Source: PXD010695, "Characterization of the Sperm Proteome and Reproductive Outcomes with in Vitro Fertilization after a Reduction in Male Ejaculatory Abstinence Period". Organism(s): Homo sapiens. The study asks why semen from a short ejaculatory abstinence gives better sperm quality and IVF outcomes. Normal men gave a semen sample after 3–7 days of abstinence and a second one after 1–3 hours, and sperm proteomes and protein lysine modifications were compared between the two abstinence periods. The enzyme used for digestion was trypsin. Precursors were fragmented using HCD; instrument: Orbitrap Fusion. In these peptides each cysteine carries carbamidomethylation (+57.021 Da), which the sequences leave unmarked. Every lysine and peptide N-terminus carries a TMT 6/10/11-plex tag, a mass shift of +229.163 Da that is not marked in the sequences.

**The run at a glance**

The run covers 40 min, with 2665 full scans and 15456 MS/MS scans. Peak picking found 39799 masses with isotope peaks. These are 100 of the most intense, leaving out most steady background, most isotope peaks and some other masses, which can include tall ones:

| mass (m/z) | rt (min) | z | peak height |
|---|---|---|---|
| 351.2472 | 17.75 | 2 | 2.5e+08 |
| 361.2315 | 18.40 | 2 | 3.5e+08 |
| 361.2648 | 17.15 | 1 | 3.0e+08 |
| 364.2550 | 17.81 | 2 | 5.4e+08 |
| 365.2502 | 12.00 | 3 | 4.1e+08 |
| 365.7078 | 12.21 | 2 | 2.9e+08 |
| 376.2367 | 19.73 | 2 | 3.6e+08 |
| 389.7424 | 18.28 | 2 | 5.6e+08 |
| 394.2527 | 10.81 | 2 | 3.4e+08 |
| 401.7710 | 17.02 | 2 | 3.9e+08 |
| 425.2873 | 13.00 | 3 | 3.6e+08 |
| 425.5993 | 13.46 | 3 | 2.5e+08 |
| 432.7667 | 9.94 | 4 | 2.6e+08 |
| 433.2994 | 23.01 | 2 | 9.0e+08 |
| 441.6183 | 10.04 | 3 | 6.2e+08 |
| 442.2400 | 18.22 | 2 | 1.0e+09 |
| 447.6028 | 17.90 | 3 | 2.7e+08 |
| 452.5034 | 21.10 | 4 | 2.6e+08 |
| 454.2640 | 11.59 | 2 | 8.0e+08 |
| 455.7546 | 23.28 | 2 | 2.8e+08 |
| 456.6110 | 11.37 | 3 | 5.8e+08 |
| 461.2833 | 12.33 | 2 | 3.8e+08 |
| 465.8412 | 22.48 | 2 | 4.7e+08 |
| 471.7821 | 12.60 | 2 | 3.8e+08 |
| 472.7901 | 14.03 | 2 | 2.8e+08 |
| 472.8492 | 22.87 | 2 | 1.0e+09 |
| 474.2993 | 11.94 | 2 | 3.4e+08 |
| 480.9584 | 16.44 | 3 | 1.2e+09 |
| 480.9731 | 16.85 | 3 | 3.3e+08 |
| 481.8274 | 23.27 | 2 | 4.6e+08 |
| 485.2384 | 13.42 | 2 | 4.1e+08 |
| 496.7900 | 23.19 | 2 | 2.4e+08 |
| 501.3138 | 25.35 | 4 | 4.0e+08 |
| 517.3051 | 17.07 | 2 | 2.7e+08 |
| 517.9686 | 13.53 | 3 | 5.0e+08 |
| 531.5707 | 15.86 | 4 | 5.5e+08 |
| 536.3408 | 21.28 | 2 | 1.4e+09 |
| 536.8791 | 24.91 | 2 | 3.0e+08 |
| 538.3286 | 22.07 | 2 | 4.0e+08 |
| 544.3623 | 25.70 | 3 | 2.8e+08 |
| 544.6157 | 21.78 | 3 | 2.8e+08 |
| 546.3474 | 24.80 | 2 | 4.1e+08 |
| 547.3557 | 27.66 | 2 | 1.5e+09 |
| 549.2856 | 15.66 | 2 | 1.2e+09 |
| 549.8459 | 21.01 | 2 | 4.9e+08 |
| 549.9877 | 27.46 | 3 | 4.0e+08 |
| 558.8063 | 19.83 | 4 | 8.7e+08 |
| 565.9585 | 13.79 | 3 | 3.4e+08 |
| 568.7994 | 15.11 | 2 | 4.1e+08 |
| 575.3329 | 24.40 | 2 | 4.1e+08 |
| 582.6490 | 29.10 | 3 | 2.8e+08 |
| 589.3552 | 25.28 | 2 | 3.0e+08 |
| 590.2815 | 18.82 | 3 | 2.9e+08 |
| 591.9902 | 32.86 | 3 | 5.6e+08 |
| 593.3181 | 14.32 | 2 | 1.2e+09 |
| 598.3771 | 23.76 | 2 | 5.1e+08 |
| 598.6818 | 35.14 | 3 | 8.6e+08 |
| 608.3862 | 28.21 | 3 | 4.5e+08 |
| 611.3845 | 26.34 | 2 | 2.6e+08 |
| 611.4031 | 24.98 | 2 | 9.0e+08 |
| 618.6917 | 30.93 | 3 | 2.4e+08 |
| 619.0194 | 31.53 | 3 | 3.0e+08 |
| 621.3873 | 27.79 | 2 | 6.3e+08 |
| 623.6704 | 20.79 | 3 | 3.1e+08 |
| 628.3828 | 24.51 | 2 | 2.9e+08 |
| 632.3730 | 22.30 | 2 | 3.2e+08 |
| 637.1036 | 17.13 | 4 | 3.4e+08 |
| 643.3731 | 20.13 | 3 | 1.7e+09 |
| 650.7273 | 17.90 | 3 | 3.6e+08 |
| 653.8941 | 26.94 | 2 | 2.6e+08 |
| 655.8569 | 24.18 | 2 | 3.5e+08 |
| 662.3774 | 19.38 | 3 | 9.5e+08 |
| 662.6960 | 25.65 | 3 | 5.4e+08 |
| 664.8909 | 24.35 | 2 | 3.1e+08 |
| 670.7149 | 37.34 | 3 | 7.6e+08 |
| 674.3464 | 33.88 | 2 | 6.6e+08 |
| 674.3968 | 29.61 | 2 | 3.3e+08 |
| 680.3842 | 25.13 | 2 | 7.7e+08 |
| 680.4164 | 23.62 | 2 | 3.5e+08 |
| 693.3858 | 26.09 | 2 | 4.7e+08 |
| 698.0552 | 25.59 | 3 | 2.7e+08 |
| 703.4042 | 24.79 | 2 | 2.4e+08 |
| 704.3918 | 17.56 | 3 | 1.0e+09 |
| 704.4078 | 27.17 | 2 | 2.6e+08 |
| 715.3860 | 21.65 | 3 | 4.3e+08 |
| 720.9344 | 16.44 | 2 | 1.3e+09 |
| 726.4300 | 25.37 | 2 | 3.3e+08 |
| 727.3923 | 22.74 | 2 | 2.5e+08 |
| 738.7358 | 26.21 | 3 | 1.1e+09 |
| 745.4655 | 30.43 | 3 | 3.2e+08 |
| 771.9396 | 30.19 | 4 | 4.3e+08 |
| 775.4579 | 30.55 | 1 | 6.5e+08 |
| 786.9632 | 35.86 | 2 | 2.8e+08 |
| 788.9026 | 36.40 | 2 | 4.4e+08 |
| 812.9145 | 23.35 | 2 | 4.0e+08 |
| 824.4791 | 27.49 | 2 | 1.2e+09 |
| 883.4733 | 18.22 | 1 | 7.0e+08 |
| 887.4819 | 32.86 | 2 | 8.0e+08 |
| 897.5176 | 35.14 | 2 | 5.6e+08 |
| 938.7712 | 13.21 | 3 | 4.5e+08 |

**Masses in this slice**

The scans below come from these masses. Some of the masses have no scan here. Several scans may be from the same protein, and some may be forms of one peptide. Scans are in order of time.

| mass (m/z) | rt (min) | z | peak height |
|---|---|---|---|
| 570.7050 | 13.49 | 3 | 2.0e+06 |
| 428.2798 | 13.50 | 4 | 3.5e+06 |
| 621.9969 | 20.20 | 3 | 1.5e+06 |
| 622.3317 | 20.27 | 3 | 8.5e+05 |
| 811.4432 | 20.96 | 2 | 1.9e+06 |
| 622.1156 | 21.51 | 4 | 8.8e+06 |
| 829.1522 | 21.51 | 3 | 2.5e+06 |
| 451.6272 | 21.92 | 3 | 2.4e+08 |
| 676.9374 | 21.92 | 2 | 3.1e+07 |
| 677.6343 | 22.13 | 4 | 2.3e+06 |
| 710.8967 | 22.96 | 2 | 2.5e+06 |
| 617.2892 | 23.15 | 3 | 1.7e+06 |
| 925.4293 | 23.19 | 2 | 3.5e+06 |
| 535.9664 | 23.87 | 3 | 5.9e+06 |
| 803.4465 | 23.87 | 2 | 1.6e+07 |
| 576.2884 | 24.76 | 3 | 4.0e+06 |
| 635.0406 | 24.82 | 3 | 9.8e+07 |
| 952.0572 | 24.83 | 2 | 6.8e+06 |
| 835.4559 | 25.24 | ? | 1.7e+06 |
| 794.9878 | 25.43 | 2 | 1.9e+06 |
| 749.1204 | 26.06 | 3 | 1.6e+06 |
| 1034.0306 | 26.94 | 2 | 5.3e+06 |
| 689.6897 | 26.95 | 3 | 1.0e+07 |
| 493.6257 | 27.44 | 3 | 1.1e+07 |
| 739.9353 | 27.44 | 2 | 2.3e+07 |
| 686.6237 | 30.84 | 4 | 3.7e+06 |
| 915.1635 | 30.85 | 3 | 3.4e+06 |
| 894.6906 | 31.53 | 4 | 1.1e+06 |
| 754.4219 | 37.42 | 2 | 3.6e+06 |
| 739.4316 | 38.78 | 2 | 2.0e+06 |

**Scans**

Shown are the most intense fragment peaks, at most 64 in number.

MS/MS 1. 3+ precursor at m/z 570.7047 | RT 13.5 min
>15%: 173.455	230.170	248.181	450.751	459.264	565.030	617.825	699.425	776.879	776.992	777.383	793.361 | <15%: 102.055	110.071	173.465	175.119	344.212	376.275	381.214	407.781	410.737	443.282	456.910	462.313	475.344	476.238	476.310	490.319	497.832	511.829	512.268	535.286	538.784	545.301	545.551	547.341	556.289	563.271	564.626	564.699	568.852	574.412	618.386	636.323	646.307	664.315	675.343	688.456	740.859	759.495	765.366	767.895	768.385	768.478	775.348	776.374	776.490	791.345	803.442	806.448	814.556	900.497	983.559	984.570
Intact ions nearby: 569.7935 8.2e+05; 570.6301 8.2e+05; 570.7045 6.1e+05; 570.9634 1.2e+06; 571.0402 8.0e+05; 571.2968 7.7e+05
Likeliest peptide: KLNHANVVK [near certain, 99%]
Protein: Inhibitor of nuclear factor kappa-B kinase subunit alpha (CHUK, O15111) (or a close relative)
Labelled peaks: 110.071 -> Imm-H, 230.170 -> tag ion, 376.275 -> y1, 407.781 -> b3 2+, 475.344 -> y2, 476.310 -> b4 2+, 511.829 -> b5 2+, 564.699 -> prec-H2O 3+, 565.030 -> prec-NH3 3+, 568.852 -> b6 2+, 574.412 -> y3, 618.386 -> b7 2+, 688.456 -> y4, 759.495 -> y5, 814.556 -> b3

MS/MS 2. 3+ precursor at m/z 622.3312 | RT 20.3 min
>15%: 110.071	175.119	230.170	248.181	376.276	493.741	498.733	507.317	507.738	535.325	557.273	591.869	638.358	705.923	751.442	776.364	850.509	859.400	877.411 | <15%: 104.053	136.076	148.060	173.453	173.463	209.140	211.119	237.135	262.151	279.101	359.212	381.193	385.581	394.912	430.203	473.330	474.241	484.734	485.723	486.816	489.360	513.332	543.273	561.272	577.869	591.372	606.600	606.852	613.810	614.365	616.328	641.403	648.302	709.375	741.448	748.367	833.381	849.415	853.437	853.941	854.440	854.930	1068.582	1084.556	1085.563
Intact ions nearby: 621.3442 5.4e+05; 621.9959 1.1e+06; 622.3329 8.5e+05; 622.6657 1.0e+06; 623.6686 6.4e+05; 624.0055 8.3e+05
Likeliest peptide: EDSSQTHVLMMK as its M+1 isotope [near certain, 99%]
Protein: Sodium/potassium-transporting ATPase subunit alpha-4 (ATP1A4, Q13733)
Labelled peaks: 104.053 -> Imm-M, 110.071 -> Imm-H, 209.140 -> internal HV-CO, 230.170 -> tag ion, 237.135 -> internal HV, 359.212 -> b1, 376.276 -> y1, 474.241 -> b2, 498.733 -> b7-H2O 2+, 507.317 -> y2, 507.738 -> b7 2+, 557.273 -> b8 2+, 561.272 -> b3, 613.810 -> b9 2+, 638.358 -> y3, 648.302 -> b4, 748.367 -> a5, 751.442 -> y4, 776.364 -> b5, 849.415 -> a6, 850.509 -> y5, 859.400 -> b6-H2O, 877.411 -> b6

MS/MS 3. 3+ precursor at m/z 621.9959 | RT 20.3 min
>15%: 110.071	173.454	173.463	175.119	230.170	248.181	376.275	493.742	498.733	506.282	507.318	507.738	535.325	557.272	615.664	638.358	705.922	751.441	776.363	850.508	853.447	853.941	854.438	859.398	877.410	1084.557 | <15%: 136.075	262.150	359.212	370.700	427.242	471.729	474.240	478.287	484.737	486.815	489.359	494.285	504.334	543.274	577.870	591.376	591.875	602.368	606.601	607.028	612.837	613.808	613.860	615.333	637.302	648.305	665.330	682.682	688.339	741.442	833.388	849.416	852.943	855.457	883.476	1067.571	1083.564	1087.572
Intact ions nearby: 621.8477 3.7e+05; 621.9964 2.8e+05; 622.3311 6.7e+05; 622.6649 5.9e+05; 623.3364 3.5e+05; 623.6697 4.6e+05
Likeliest peptide: EDSSQTHVLMMK [near certain, 99%]
Protein: Sodium/potassium-transporting ATPase subunit alpha-4 (ATP1A4, Q13733)
Labelled peaks: 110.071 -> Imm-H, 230.170 -> tag ion, 359.212 -> b1, 376.275 -> y1, 474.240 -> b2, 494.285 -> y6 2+, 498.733 -> b7-H2O 2+, 507.318 -> y2, 507.738 -> b7 2+, 557.272 -> b8 2+, 638.358 -> y3, 648.305 -> b4, 751.441 -> y4, 776.363 -> b5, 849.416 -> a6, 850.508 -> y5, 859.398 -> b6-H2O, 877.410 -> b6

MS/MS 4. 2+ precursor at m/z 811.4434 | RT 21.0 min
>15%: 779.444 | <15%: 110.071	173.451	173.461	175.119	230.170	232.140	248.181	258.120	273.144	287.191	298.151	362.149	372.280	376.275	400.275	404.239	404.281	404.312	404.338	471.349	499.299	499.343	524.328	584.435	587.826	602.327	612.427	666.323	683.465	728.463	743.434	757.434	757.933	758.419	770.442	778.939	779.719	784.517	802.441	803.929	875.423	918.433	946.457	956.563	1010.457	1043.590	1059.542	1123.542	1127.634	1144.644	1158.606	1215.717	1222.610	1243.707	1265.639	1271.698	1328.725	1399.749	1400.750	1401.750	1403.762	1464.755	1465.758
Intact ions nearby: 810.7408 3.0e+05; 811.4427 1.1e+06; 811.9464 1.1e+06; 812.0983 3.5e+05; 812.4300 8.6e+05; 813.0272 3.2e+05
Likeliest peptide: GIVIATGDSTVM(ox)GR [near certain, 99%]
Protein: Sodium/potassium-transporting ATPase subunit alpha-4 (ATP1A4, Q13733)
Labelled peaks: 175.119 -> y1, 230.170 -> tag ion, 232.140 -> y2, 287.191 -> b1, 362.149 -> y3-NH3, 372.280 -> a2, 400.275 -> b2, 471.349 -> a3, 499.343 -> b3, 584.435 -> a4, 602.327 -> y6-CH4SO, 612.427 -> b4, 666.323 -> y6, 683.465 -> b5, 779.444 -> prec-CH4SO 2+, 784.517 -> b6, 802.441 -> prec-H2O 2+, 875.423 -> y9-CH4SO, 946.457 -> y10-CH4SO, 956.563 -> b8, 1010.457 -> y10, 1043.590 -> b9, 1059.542 -> y11-CH4SO, 1123.542 -> y11, 1144.644 -> b10, 1158.606 -> y12-CH4SO, 1215.717 -> a11, 1222.610 -> y12, 1243.707 -> b11, 1271.698 -> y13-CH4SO

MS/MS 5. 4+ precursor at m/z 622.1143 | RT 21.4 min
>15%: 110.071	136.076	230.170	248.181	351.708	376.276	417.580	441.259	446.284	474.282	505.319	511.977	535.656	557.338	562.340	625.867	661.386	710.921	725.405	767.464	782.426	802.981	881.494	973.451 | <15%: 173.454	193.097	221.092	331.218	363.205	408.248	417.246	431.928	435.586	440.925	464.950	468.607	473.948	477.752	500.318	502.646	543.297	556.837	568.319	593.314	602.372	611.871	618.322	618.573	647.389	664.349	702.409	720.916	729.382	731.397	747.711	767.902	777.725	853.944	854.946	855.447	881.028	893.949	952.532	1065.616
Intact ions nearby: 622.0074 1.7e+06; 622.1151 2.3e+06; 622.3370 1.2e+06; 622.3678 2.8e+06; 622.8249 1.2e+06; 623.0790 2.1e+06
Likeliest peptide: TPDKVNHAVLAVGYGEK [near certain, 99%]
Protein: Pro-cathepsin H (CTSH, P09668)
Labelled peaks: 110.071 -> Imm-H, 136.076 -> Imm-Y, 193.097 -> internal GY-CO, 221.092 -> internal GY, 230.170 -> tag ion, 331.218 -> b1, 363.205 -> y4 2+, 376.276 -> y1, 417.580 -> b7 3+, 441.259 -> b8 3+, 474.282 -> b9 3+, 500.318 -> b5 2+, 505.319 -> y2, 511.977 -> b10 3+, 535.656 -> b11 3+, 543.297 -> b3, 557.338 -> b6 2+, 562.340 -> y3, 625.867 -> b7 2+, 661.386 -> b8 2+, 702.409 -> b9-NH3 2+, 710.921 -> b9 2+, 725.405 -> y4, 767.464 -> b10 2+, 782.426 -> y5, 802.981 -> b11 2+, 881.028 -> b13 2+, 881.494 -> y6, 952.532 -> y7, 1065.616 -> y8

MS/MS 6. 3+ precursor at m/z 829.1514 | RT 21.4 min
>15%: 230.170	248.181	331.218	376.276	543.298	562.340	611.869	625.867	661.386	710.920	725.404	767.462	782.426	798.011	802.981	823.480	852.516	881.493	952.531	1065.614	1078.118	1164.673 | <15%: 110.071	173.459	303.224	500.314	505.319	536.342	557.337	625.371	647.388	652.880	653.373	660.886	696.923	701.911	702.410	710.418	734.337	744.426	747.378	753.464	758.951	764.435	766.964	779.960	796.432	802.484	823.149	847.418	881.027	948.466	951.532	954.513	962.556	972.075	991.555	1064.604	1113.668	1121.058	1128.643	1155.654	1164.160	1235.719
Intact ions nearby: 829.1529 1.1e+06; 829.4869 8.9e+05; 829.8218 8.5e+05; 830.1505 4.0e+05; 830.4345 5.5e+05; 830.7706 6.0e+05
Same neutral mass as scan 5, at another charge and at about the same time. Shared peaks include that scan's y1, y2, y3, y4, y5, y6, y7 and y8.
Likeliest peptide: TPDKVNHAVLAVGYGEK [near certain, 99%]
Protein: Pro-cathepsin H (CTSH, P09668)
Labelled peaks: 110.071 -> Imm-H, 230.170 -> tag ion, 303.224 -> a1, 331.218 -> b1, 376.276 -> y1, 500.314 -> b5 2+, 505.319 -> y2, 543.298 -> b3, 557.337 -> b6 2+, 562.340 -> y3, 625.867 -> b7 2+, 661.386 -> b8 2+, 701.911 -> b9-H2O 2+, 702.410 -> b9-NH3 2+, 710.920 -> b9 2+, 725.404 -> y4, 758.951 -> b10-NH3 2+, 767.462 -> b10 2+, 782.426 -> y5, 802.981 -> b11 2+, 823.149 -> prec-H2O 3+, 823.480 -> prec-NH3 3+, 852.516 -> b12 2+, 881.027 -> b13 2+, 881.493 -> y6, 952.531 -> y7, 962.556 -> b14 2+, 972.075 -> y14 2+, 1065.614 -> y8, 1078.118 -> y16 2+, 1113.668 -> b6, 1164.673 -> y9, 1235.719 -> y10

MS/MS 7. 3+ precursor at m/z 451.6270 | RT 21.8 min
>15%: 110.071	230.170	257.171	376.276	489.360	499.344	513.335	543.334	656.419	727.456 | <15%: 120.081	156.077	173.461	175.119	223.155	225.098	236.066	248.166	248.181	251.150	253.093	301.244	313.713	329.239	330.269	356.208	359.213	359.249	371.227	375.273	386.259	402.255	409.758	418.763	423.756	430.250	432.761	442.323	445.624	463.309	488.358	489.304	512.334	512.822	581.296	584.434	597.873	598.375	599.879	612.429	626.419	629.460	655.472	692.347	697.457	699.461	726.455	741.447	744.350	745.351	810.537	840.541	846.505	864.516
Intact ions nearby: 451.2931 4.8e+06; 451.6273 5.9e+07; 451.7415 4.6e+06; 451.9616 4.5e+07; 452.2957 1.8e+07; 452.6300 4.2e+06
Likeliest peptide: VIGIDHIK [near certain, 99%]
Protein: Protein-L-isoaspartate(D-aspartate) O-methyltransferase (PCMT1, P22061)
Labelled peaks: 110.071 -> Imm-H, 223.155 -> internal HI-CO, 225.098 -> internal DH-CO, 230.170 -> tag ion, 251.150 -> internal HI, 253.093 -> internal DH, 301.244 -> a1, 313.713 -> y3 2+, 329.239 -> b1, 359.249 -> y1-NH3, 371.227 -> y4 2+, 376.276 -> y1, 418.763 -> y5-H2O 2+, 423.756 -> b6-H2O 2+, 432.761 -> b6 2+, 442.323 -> b2, 445.624 -> prec-H2O 3+, 489.304 -> b7 2+, 489.360 -> y2, 499.344 -> b3, 512.822 -> y7 2+, 584.434 -> a4, 612.429 -> b4, 626.419 -> y3, 699.461 -> a5, 727.456 -> b5, 741.447 -> y4, 846.505 -> b6-H2O, 864.516 -> b6

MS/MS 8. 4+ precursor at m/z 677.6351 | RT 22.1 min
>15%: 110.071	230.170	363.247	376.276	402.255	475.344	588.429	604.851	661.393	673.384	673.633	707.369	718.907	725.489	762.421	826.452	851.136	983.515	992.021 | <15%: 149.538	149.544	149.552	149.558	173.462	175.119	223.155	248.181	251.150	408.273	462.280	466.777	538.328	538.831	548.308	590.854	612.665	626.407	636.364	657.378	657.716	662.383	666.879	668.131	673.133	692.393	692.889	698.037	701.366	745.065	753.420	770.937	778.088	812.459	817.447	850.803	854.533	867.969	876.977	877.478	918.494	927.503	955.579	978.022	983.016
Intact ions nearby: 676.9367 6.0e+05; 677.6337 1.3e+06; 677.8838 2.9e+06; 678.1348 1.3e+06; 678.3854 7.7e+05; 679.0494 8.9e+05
Likeliest peptide: TKDEYLIN(deam)SQTTEHIVK [near certain, 99%]
Protein: Isoleucine--tRNA ligase, mitochondrial (IARS2, Q9NSE4)
Labelled peaks: 110.071 -> Imm-H, 223.155 -> internal HI-CO, 230.170 -> tag ion, 251.150 -> internal HI, 363.247 -> y4 2+, 376.276 -> y1, 402.255 -> b3 2+, 466.777 -> b4 2+, 475.344 -> y2, 548.308 -> b5 2+, 588.429 -> y3, 604.851 -> b6 2+, 636.364 -> y9 2+, 661.393 -> b7 2+, 673.133 -> prec-H2O 4+, 673.384 -> prec-NH3 4+, 673.633 -> prec-NH3 4+ iso1, 707.369 -> b14 3+, 718.907 -> b8 2+, 725.489 -> y4, 745.065 -> b15 3+, 753.420 -> b9-H2O 2+, 762.421 -> b9 2+, 778.088 -> b16 3+, 817.447 -> b10-H2O 2+, 826.452 -> b10 2+, 854.533 -> y5, 867.969 -> b11-H2O 2+, 876.977 -> b11 2+, 877.478 -> b11 2+ iso1, 918.494 -> b12-H2O 2+, 927.503 -> b12 2+, 955.579 -> y6, 983.016 -> b13-H2O 2+, 983.515 -> b13-NH3 2+, 992.021 -> b13 2+

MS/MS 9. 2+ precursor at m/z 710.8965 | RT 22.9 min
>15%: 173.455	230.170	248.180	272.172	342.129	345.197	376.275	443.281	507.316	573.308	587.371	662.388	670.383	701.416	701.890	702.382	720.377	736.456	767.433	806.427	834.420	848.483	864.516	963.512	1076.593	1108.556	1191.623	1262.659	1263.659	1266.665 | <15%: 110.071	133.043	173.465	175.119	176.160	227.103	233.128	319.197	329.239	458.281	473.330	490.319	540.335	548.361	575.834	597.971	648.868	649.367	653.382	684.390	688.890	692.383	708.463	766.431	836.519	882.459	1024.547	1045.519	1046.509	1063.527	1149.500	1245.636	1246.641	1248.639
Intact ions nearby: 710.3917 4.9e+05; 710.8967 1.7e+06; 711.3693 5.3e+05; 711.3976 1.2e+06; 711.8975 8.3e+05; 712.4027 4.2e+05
Likeliest peptide: DLDFNPNK [near certain, 99%]
Protein: EARP and GARP complex-interacting protein 1 (EIPR1, Q53HC9)
Labelled peaks: 230.170 -> tag ion, 345.197 -> b1, 376.275 -> y1, 458.281 -> b2, 490.319 -> y2, 573.308 -> b3, 587.371 -> y3, 684.390 -> y4-NH3, 692.383 -> a4, 701.416 -> y4, 701.890 -> prec-H2O 2+, 702.382 -> prec-NH3 2+, 720.377 -> b4, 806.427 -> a5, 834.420 -> b5, 848.483 -> y5, 963.512 -> y6, 1045.519 -> b7, 1076.593 -> y7
Apparently also in the isolation window: VNPPVQCPEDPYMK [z=3] - 443.281 -> b2, 507.316 -> y2, 540.335 -> b3, 670.383 -> y3, 736.456 -> b5, 767.433 -> y4, 864.516 -> b6, 882.459 -> y5, 1024.547 -> b7, 1108.556 -> y7

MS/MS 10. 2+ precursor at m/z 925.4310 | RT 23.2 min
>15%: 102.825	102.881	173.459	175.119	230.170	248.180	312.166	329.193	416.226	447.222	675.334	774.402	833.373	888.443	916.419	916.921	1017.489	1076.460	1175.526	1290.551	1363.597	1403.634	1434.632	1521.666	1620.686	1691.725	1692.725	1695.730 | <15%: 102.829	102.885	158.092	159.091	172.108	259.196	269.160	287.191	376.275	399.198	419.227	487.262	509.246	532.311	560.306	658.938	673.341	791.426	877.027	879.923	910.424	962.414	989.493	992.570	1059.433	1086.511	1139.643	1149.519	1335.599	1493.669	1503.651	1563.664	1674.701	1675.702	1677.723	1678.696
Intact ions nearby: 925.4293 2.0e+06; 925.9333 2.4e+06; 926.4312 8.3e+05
Likeliest peptide: GCIDVNECWASPGR [near certain, 99%]
Protein: Fibulin-2 (FBLN2, P98095)
Labelled peaks: 158.092 -> y1-NH3, 159.091 -> Imm-W, 175.119 -> y1, 230.170 -> tag ion, 259.196 -> a1, 287.191 -> b1, 312.166 -> y3-NH3, 329.193 -> y3, 399.198 -> y4-NH3, 416.226 -> y4, 419.227 -> a2, 447.222 -> b2, 487.262 -> y5, 532.311 -> a3, 560.306 -> b3, 673.341 -> y6, 675.334 -> b4, 774.402 -> b5, 833.373 -> y7, 888.443 -> b6, 916.419 -> prec-H2O 2+, 916.921 -> prec-NH3 2+, 962.414 -> y8, 989.493 -> a7, 1017.489 -> b7, 1059.433 -> y9-NH3, 1076.460 -> y9, 1175.526 -> y10, 1290.551 -> y11, 1335.599 -> a9, 1363.597 -> b9, 1403.634 -> y12, 1434.632 -> b10, 1493.669 -> a11, 1503.651 -> b11-H2O, 1521.666 -> b11, 1563.664 -> y13

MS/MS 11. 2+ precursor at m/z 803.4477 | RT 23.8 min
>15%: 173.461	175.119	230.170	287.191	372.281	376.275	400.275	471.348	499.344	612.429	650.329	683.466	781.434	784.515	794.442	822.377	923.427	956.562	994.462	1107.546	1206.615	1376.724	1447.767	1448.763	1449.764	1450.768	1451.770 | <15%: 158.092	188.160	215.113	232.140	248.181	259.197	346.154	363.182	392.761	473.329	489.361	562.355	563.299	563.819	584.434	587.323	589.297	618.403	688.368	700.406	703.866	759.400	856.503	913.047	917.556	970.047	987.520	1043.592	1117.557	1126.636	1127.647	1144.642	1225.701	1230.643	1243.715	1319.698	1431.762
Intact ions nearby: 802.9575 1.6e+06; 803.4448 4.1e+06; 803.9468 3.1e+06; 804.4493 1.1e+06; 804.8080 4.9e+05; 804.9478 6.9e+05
Against scan 4, the neutral mass is about 15.99 Da lighter. The peaks in common include that scan's b5, b6, b8, b9, b10, b11, y1 and y2. Moved by the same mass: that scan's y6 to 650.329, y10 to 994.462, y11 to 1107.546, y12 to 1206.615.
Likeliest peptide: GIVIATGDSTVMGR [near certain, 99%]
Protein: Sodium/potassium-transporting ATPase subunit alpha-4 (ATP1A4, Q13733)
Labelled peaks: 158.092 -> y1-NH3, 175.119 -> y1, 215.113 -> y2-NH3, 230.170 -> tag ion, 232.140 -> y2, 259.197 -> a1, 287.191 -> b1, 346.154 -> y3-NH3, 363.182 -> y3, 372.281 -> a2, 400.275 -> b2, 471.348 -> a3, 499.344 -> b3, 563.299 -> y5, 584.434 -> a4, 612.429 -> b4, 650.329 -> y6, 683.466 -> b5, 784.515 -> b6, 794.442 -> prec-H2O 2+, 822.377 -> y8, 923.427 -> y9, 956.562 -> b8, 994.462 -> y10, 1043.592 -> b9, 1107.546 -> y11, 1126.636 -> b10-H2O, 1127.647 -> b10-H2O iso1, 1144.642 -> b10, 1206.615 -> y12, 1225.701 -> b11-H2O, 1243.715 -> b11, 1319.698 -> y13, 1431.762 -> b13

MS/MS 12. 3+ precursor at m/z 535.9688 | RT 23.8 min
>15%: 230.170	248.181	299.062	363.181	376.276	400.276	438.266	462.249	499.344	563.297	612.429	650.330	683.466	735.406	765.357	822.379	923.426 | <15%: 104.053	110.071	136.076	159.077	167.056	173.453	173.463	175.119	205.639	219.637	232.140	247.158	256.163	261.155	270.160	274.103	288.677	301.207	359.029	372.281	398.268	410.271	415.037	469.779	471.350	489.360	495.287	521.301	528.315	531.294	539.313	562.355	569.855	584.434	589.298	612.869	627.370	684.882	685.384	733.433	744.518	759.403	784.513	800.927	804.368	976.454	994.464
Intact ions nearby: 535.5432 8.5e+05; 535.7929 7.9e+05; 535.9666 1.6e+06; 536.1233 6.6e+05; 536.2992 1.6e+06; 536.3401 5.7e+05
The same neutral mass as scan 11, at another charge and at about the same time. Recurring here: scan 11's y1, y2, y3, y5, y6, y8, y9 and y10.
Likeliest peptide: GIVIATGDSTVMGR [near certain, 99%]
Protein: Sodium/potassium-transporting ATPase subunit alpha-4 (ATP1A4, Q13733)
Labelled peaks: 104.053 -> Imm-M, 159.077 -> internal TG, 175.119 -> y1, 230.170 -> tag ion, 232.140 -> y2, 274.103 -> internal TGD, 363.181 -> y3, 372.281 -> a2, 400.276 -> b2, 462.249 -> y4, 471.350 -> a3, 499.344 -> b3, 563.297 -> y5, 584.434 -> a4, 612.429 -> b4, 650.330 -> y6, 683.466 -> b5, 765.357 -> y7, 784.513 -> b6, 804.368 -> y8-H2O, 822.379 -> y8, 923.426 -> y9, 976.454 -> y10-H2O, 994.464 -> y10

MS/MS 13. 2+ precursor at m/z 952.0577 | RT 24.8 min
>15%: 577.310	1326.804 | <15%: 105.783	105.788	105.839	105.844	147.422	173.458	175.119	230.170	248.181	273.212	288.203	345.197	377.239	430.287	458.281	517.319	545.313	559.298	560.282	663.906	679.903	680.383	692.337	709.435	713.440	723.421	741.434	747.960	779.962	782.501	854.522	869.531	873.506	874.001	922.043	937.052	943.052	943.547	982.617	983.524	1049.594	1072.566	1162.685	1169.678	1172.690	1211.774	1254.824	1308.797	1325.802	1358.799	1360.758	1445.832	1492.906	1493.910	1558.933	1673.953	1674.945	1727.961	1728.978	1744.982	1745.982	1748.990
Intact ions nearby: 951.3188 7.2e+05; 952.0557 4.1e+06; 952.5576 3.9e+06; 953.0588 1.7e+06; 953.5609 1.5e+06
Likeliest peptide: DISPVLKDPASFR [near certain, 99%]
Protein: Adenine phosphoribosyltransferase (APRT, P07741)
Labelled peaks: 175.119 -> y1, 230.170 -> tag ion, 345.197 -> b1, 430.287 -> a2, 458.281 -> b2, 517.319 -> a3, 545.313 -> b3, 559.298 -> y5-H2O, 560.282 -> y5-NH3, 577.310 -> y5, 663.906 -> b8 2+, 679.903 -> y10 2+, 692.337 -> y6, 713.440 -> a5, 723.421 -> y11 2+, 741.434 -> b5, 779.962 -> y12 2+, 782.501 -> internal PVLKD, 854.522 -> b6, 943.052 -> prec-H2O 2+, 943.547 -> prec-NH3 2+, 1049.594 -> y7, 1162.685 -> y8, 1211.774 -> b7, 1308.797 -> b8-H2O, 1326.804 -> b8, 1358.799 -> y10, 1445.832 -> y11

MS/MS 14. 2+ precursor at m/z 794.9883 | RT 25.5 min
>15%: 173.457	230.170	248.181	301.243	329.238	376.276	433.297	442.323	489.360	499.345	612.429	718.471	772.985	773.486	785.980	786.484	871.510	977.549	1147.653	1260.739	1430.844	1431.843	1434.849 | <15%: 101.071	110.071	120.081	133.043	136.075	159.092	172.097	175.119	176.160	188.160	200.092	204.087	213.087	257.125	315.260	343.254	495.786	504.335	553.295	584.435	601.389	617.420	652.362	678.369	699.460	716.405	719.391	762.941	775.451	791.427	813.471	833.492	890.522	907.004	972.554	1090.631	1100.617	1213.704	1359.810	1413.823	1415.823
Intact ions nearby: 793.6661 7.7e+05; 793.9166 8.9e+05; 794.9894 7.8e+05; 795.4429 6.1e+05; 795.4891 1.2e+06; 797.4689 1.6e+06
Likeliest peptide: VIGLSGDTQLK [near certain, 99%]
Protein: Interferon-induced helicase C domain-containing protein 1 (IFIH1, Q9BYX4)
Labelled peaks: 101.071 -> Imm-Q, 230.170 -> tag ion, 301.243 -> a1, 329.238 -> b1, 376.276 -> y1, 442.323 -> b2, 489.360 -> y2, 499.345 -> b3, 584.435 -> a4, 612.429 -> b4, 617.420 -> y3, 699.460 -> b5, 718.471 -> y4, 785.980 -> prec-H2O 2+, 786.484 -> prec-H2O 2+ iso1, 833.492 -> y5, 871.510 -> b7, 890.522 -> y6, 972.554 -> b8, 977.549 -> y7, 1090.631 -> y8, 1100.617 -> b9, 1147.653 -> y9, 1213.704 -> b10, 1260.739 -> y10

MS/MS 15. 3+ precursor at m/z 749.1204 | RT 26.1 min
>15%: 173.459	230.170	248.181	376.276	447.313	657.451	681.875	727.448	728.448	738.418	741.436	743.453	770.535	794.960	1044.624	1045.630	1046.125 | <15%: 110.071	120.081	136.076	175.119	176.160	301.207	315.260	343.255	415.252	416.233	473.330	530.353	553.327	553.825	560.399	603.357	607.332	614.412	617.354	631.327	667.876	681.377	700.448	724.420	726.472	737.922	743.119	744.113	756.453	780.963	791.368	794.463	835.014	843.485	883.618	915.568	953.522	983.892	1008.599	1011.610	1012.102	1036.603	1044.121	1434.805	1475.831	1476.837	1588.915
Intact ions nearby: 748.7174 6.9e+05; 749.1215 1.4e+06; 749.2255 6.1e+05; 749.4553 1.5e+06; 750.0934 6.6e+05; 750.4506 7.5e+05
Likeliest peptide: ADFKANQEILPIAK [near certain, 99%]
Protein: Sodium/potassium-transporting ATPase subunit alpha-4 (ATP1A4, Q13733)
Labelled peaks: 120.081 -> Imm-F, 230.170 -> tag ion, 301.207 -> b1, 376.276 -> y1, 416.233 -> b2, 447.313 -> y2, 553.327 -> b6 2+, 553.825 -> b6 2+ iso1, 560.399 -> y3, 617.354 -> b7 2+, 657.451 -> y4, 681.875 -> b8 2+, 738.418 -> b9 2+, 743.119 -> prec-H2O 3+, 743.453 -> prec-NH3 3+, 770.535 -> y5, 794.960 -> b10 2+, 843.485 -> b11 2+, 883.618 -> y6, 915.568 -> y12 2+, 1475.831 -> b9, 1476.837 -> b9 iso1, 1588.915 -> b10

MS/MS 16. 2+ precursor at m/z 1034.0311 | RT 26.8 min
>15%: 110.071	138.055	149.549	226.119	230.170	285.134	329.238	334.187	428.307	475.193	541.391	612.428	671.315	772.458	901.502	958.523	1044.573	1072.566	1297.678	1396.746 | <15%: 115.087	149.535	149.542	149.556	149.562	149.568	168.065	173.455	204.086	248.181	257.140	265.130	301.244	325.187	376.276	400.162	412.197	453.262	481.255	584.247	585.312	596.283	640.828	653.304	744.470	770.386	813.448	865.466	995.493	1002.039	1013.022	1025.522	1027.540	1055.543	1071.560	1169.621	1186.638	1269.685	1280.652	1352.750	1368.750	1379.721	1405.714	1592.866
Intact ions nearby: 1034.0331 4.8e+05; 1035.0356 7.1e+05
Likeliest peptide: VVIACEGNPQVPVHFDG [near certain, 99%]
Protein: Ribonuclease 4 (RNASE4, P34096)
Labelled peaks: 110.071 -> Imm-H, 226.119 -> internal PQ, 230.170 -> tag ion, 257.140 -> internal HF-CO, 285.134 -> internal HF, 301.244 -> a1, 325.187 -> internal PQV, 329.238 -> b1, 334.187 -> internal PVH, 400.162 -> internal HFD, 428.307 -> b2, 475.193 -> y4, 481.255 -> internal PVHF, 541.391 -> b3, 596.283 -> internal PVHFD, 612.428 -> b4, 653.304 -> y6-H2O, 671.315 -> y6, 770.386 -> y7, 772.458 -> b5, 865.466 -> b14 2+, 901.502 -> b6, 958.523 -> b7, 995.493 -> y9, 1025.522 -> prec-NH3 2+, 1044.573 -> a8, 1055.543 -> b8-NH3, 1072.566 -> b8, 1169.621 -> b9, 1269.685 -> a10, 1280.652 -> b10-NH3, 1297.678 -> b10, 1368.750 -> a11, 1379.721 -> b11-NH3, 1396.746 -> b11, 1592.866 -> b13

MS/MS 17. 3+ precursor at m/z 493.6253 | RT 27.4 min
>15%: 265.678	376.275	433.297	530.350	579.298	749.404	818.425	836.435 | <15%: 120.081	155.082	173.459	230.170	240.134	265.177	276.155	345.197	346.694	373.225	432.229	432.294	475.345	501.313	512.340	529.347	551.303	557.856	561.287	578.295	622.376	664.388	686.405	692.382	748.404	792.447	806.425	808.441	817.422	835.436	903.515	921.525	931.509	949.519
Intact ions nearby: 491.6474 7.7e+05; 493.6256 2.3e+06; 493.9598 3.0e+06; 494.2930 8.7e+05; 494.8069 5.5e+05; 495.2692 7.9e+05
Likeliest peptide: DSFLGSIPGK [near certain, 99%]
Protein: Isoleucine--tRNA ligase, mitochondrial (IARS2, Q9NSE4)
Labelled peaks: 120.081 -> Imm-F, 155.082 -> internal PG, 230.170 -> tag ion, 265.678 -> y3 2+, 345.197 -> b1, 376.275 -> y1, 432.229 -> b2, 433.297 -> y2, 512.340 -> y3-H2O, 530.350 -> y3, 551.303 -> a3, 561.287 -> b3-H2O, 579.298 -> b3, 664.388 -> a4, 692.382 -> b4, 749.404 -> b5, 808.441 -> a6, 818.425 -> b6-H2O, 836.435 -> b6, 921.525 -> a7, 931.509 -> b7-H2O, 949.519 -> b7

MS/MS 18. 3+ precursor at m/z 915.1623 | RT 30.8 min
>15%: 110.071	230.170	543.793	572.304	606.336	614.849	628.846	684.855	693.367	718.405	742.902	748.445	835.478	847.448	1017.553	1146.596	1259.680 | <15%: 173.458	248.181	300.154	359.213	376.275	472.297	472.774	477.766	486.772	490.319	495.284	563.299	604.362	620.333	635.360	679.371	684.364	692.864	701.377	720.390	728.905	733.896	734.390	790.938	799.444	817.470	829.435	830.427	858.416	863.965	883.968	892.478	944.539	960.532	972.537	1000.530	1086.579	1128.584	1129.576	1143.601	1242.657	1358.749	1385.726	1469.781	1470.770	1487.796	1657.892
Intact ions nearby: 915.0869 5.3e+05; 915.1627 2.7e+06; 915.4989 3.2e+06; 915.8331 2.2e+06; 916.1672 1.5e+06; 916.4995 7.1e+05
Likeliest peptide: ELYLSHNGIEVIEGLENNNK [near certain, 99%]
Protein: Protein phosphatase 1 regulatory subunit 7 (PPP1R7, Q15435)
Labelled peaks: 110.071 -> Imm-H, 230.170 -> tag ion, 300.154 -> internal GIE, 359.213 -> b1, 376.275 -> y1, 472.297 -> b2, 477.766 -> b6-H2O 2+, 486.772 -> b6 2+, 490.319 -> y2, 543.793 -> b7 2+, 563.299 -> b8-H2O 2+, 572.304 -> b8 2+, 604.362 -> y3, 620.333 -> b9-NH3 2+, 628.846 -> b9 2+, 635.360 -> b3, 684.364 -> b10-H2O 2+, 684.855 -> b10-NH3 2+, 693.367 -> b10 2+, 701.377 -> y4-NH3, 718.405 -> y4, 733.896 -> b11-H2O 2+, 734.390 -> b11-NH3 2+, 742.902 -> b11 2+, 748.445 -> b4, 790.938 -> b12-NH3 2+, 799.444 -> b12 2+, 817.470 -> b5-H2O, 829.435 -> y5-H2O, 830.427 -> y5-NH3, 835.478 -> b5, 847.448 -> y5, 863.965 -> b13 2+, 883.968 -> b14-NH3 2+, 892.478 -> b14 2+, 944.539 -> a6, 960.532 -> y6, 972.537 -> b6, 1000.530 -> y7-NH3, 1017.553 -> y7, 1086.579 -> b7, 1128.584 -> y8-H2O, 1129.576 -> y8-NH3, 1143.601 -> b8, 1146.596 -> y8, 1242.657 -> y9-NH3, 1259.680 -> y9, 1358.749 -> y10, 1385.726 -> b10, 1469.781 -> y11-H2O, 1470.770 -> y11-NH3, 1487.796 -> y11, 1657.892 -> y13

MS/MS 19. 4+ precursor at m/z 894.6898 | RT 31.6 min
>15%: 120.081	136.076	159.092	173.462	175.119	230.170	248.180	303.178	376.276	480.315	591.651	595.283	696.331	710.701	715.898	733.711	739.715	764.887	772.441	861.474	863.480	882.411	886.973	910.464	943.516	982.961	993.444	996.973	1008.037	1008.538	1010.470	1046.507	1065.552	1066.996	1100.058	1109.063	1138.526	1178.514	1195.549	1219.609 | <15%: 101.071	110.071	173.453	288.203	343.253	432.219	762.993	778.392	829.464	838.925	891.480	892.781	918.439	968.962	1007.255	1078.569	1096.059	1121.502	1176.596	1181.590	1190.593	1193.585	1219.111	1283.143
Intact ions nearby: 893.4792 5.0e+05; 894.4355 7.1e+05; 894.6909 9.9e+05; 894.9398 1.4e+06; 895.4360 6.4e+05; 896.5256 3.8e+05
Likeliest peptide: LHWEDKYLNDLEDSYGQQWTYEQR as its M+1 isotope [near certain, 99%]
Protein: Sodium/potassium-transporting ATPase subunit alpha-4 (ATP1A4, Q13733)
Labelled peaks: 101.071 -> Imm-Q, 110.071 -> Imm-H, 136.076 -> Imm-Y, 159.092 -> Imm-W, 175.119 -> y1, 230.170 -> tag ion, 303.178 -> y2, 343.253 -> b1, 432.219 -> y3, 480.315 -> b2, 591.651 -> b10 3+, 595.283 -> y4, 696.331 -> y5, 710.701 -> b13 3+, 715.898 -> b7 2+, 739.715 -> b14 3+, 772.441 -> b8 2+, 829.464 -> b9 2+, 882.411 -> y6, 886.973 -> b10 2+, 910.464 -> b5, 943.516 -> b11 2+, 993.444 -> y7-NH3, 1008.037 -> b12 2+, 1008.538 -> b12 2+ iso1, 1010.470 -> y7, 1065.552 -> b13 2+, 1100.058 -> b14-H2O 2+, 1109.063 -> b14 2+, 1121.502 -> y8-NH3, 1138.526 -> y8, 1178.514 -> y9-NH3, 1181.590 -> b15-H2O 2+, 1190.593 -> b15 2+, 1195.549 -> y9, 1219.111 -> b16 2+, 1219.609 -> b16 2+ iso1, 1283.143 -> b17 2+

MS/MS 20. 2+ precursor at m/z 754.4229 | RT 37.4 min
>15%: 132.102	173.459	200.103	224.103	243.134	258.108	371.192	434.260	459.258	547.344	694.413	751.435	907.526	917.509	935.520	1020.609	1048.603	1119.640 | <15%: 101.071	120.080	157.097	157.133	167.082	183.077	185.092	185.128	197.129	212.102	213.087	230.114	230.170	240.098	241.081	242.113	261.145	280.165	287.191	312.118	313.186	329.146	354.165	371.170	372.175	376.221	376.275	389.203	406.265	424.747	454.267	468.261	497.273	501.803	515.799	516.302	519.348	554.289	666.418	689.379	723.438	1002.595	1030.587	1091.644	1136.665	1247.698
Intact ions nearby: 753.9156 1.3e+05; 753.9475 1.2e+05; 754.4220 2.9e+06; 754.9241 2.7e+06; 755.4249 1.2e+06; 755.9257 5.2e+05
Likeliest peptide: GFLFGPSLAQEL [near certain, 99%]
Protein: Adenine phosphoribosyltransferase (APRT, P07741)
Labelled peaks: 101.071 -> Imm-Q, 120.080 -> Imm-F, 132.102 -> y1, 157.097 -> internal PS-CO, 157.133 -> internal LA-CO, 167.082 -> internal PS-H2O, 185.092 -> internal PS, 185.128 -> internal LA, 200.103 -> internal AQ, 224.103 -> internal GPS-H2O, 230.114 -> internal QE-CO, 230.170 -> tag ion, 240.098 -> internal QE-H2O, 242.113 -> internal GPS, 243.134 -> y2-H2O, 258.108 -> internal QE, 261.145 -> y2, 287.191 -> b1, 313.186 -> internal LAQ, 329.146 -> internal AQE, 371.192 -> y3-H2O, 372.175 -> y3-NH3, 389.203 -> y3, 406.265 -> a2, 434.260 -> b2, 497.273 -> internal PSLAQ, 519.348 -> a3, 547.344 -> b3, 666.418 -> a4, 694.413 -> b4, 723.438 -> a5, 751.435 -> b5, 907.526 -> a7, 917.509 -> b7-H2O, 935.520 -> b7, 1020.609 -> a8, 1030.587 -> b8-H2O, 1048.603 -> b8, 1091.644 -> a9, 1119.640 -> b9, 1247.698 -> b10

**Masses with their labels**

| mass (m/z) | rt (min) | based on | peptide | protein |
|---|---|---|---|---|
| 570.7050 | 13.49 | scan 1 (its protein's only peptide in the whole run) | KLNHANVVK | CHUK (or a close relative) (rests on one peptide) |
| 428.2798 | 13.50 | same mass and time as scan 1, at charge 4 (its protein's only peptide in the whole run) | KLNHANVVK | CHUK (or a close relative) (rests on one peptide) |
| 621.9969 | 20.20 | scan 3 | EDSSQTHVLMMK | ATP1A4 |
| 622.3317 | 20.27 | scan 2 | EDSSQTHVLMMK as its M+1 isotope | ATP1A4 |
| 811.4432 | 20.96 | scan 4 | GIVIATGDSTVM(ox)GR | ATP1A4 |
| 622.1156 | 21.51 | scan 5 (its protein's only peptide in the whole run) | TPDKVNHAVLAVGYGEK | CTSH (rests on one peptide) |
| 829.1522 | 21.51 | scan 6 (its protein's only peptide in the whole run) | TPDKVNHAVLAVGYGEK | CTSH (rests on one peptide) |
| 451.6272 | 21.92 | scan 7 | VIGIDHIK | PCMT1 |
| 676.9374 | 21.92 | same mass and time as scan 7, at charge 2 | VIGIDHIK | PCMT1 |
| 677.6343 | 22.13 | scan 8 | TKDEYLIN(deam)SQTTEHIVK | IARS2 |
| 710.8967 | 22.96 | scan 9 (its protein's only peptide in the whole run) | DLDFNPNK | EIPR1 (rests on one peptide) |
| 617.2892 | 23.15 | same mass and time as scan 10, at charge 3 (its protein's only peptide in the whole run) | GCIDVNECWASPGR | FBLN2 (rests on one peptide) |
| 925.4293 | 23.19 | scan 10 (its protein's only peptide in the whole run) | GCIDVNECWASPGR | FBLN2 (rests on one peptide) |
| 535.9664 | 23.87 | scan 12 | GIVIATGDSTVMGR | ATP1A4 |
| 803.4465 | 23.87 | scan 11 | GIVIATGDSTVMGR | ATP1A4 |
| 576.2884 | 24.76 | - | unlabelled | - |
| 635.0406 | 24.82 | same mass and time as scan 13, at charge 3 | DISPVLKDPASFR | APRT |
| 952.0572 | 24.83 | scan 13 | DISPVLKDPASFR | APRT |
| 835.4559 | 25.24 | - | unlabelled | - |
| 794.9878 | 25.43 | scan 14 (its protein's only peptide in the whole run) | VIGLSGDTQLK | IFIH1 (rests on one peptide) |
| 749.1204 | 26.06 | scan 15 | ADFKANQEILPIAK | ATP1A4 |
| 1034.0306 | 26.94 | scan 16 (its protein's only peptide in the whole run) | VVIACEGNPQVPVHFDG | RNASE4 (rests on one peptide) |
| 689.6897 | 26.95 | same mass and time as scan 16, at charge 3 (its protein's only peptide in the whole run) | VVIACEGNPQVPVHFDG | RNASE4 (rests on one peptide) |
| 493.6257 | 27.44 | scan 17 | DSFLGSIPGK | IARS2 |
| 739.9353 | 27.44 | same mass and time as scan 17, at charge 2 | DSFLGSIPGK | IARS2 |
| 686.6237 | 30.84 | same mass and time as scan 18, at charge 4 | ELYLSHNGIEVIEGLENNNK | PPP1R7 |
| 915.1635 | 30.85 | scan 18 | ELYLSHNGIEVIEGLENNNK | PPP1R7 |
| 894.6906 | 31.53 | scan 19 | LHWEDKYLNDLEDSYGQQWTYEQR as its M+1 isotope | ATP1A4 |
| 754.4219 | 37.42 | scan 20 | GFLFGPSLAQEL | APRT |
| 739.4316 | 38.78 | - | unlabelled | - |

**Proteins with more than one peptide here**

- Scans 2, 3, 4, 11, 12, 15 and 19: 4 peptides of Sodium/potassium-transporting ATPase subunit alpha-4 (ATP1A4, Q13733). These scans cover residues 264-277, 439-452, 504-515 and 894-917 of its 1029 residues.
- Scans 8 and 17: 2 peptides of Isoleucine--tRNA ligase, mitochondrial (IARS2, Q9NSE4). These scans cover residues 539-555 and 887-896 of its 1012 residues.
- Scans 13 and 20: 2 peptides of Adenine phosphoribosyltransferase (APRT, P07741). These scans cover residues 28-40 and 68-79 of its 180 residues.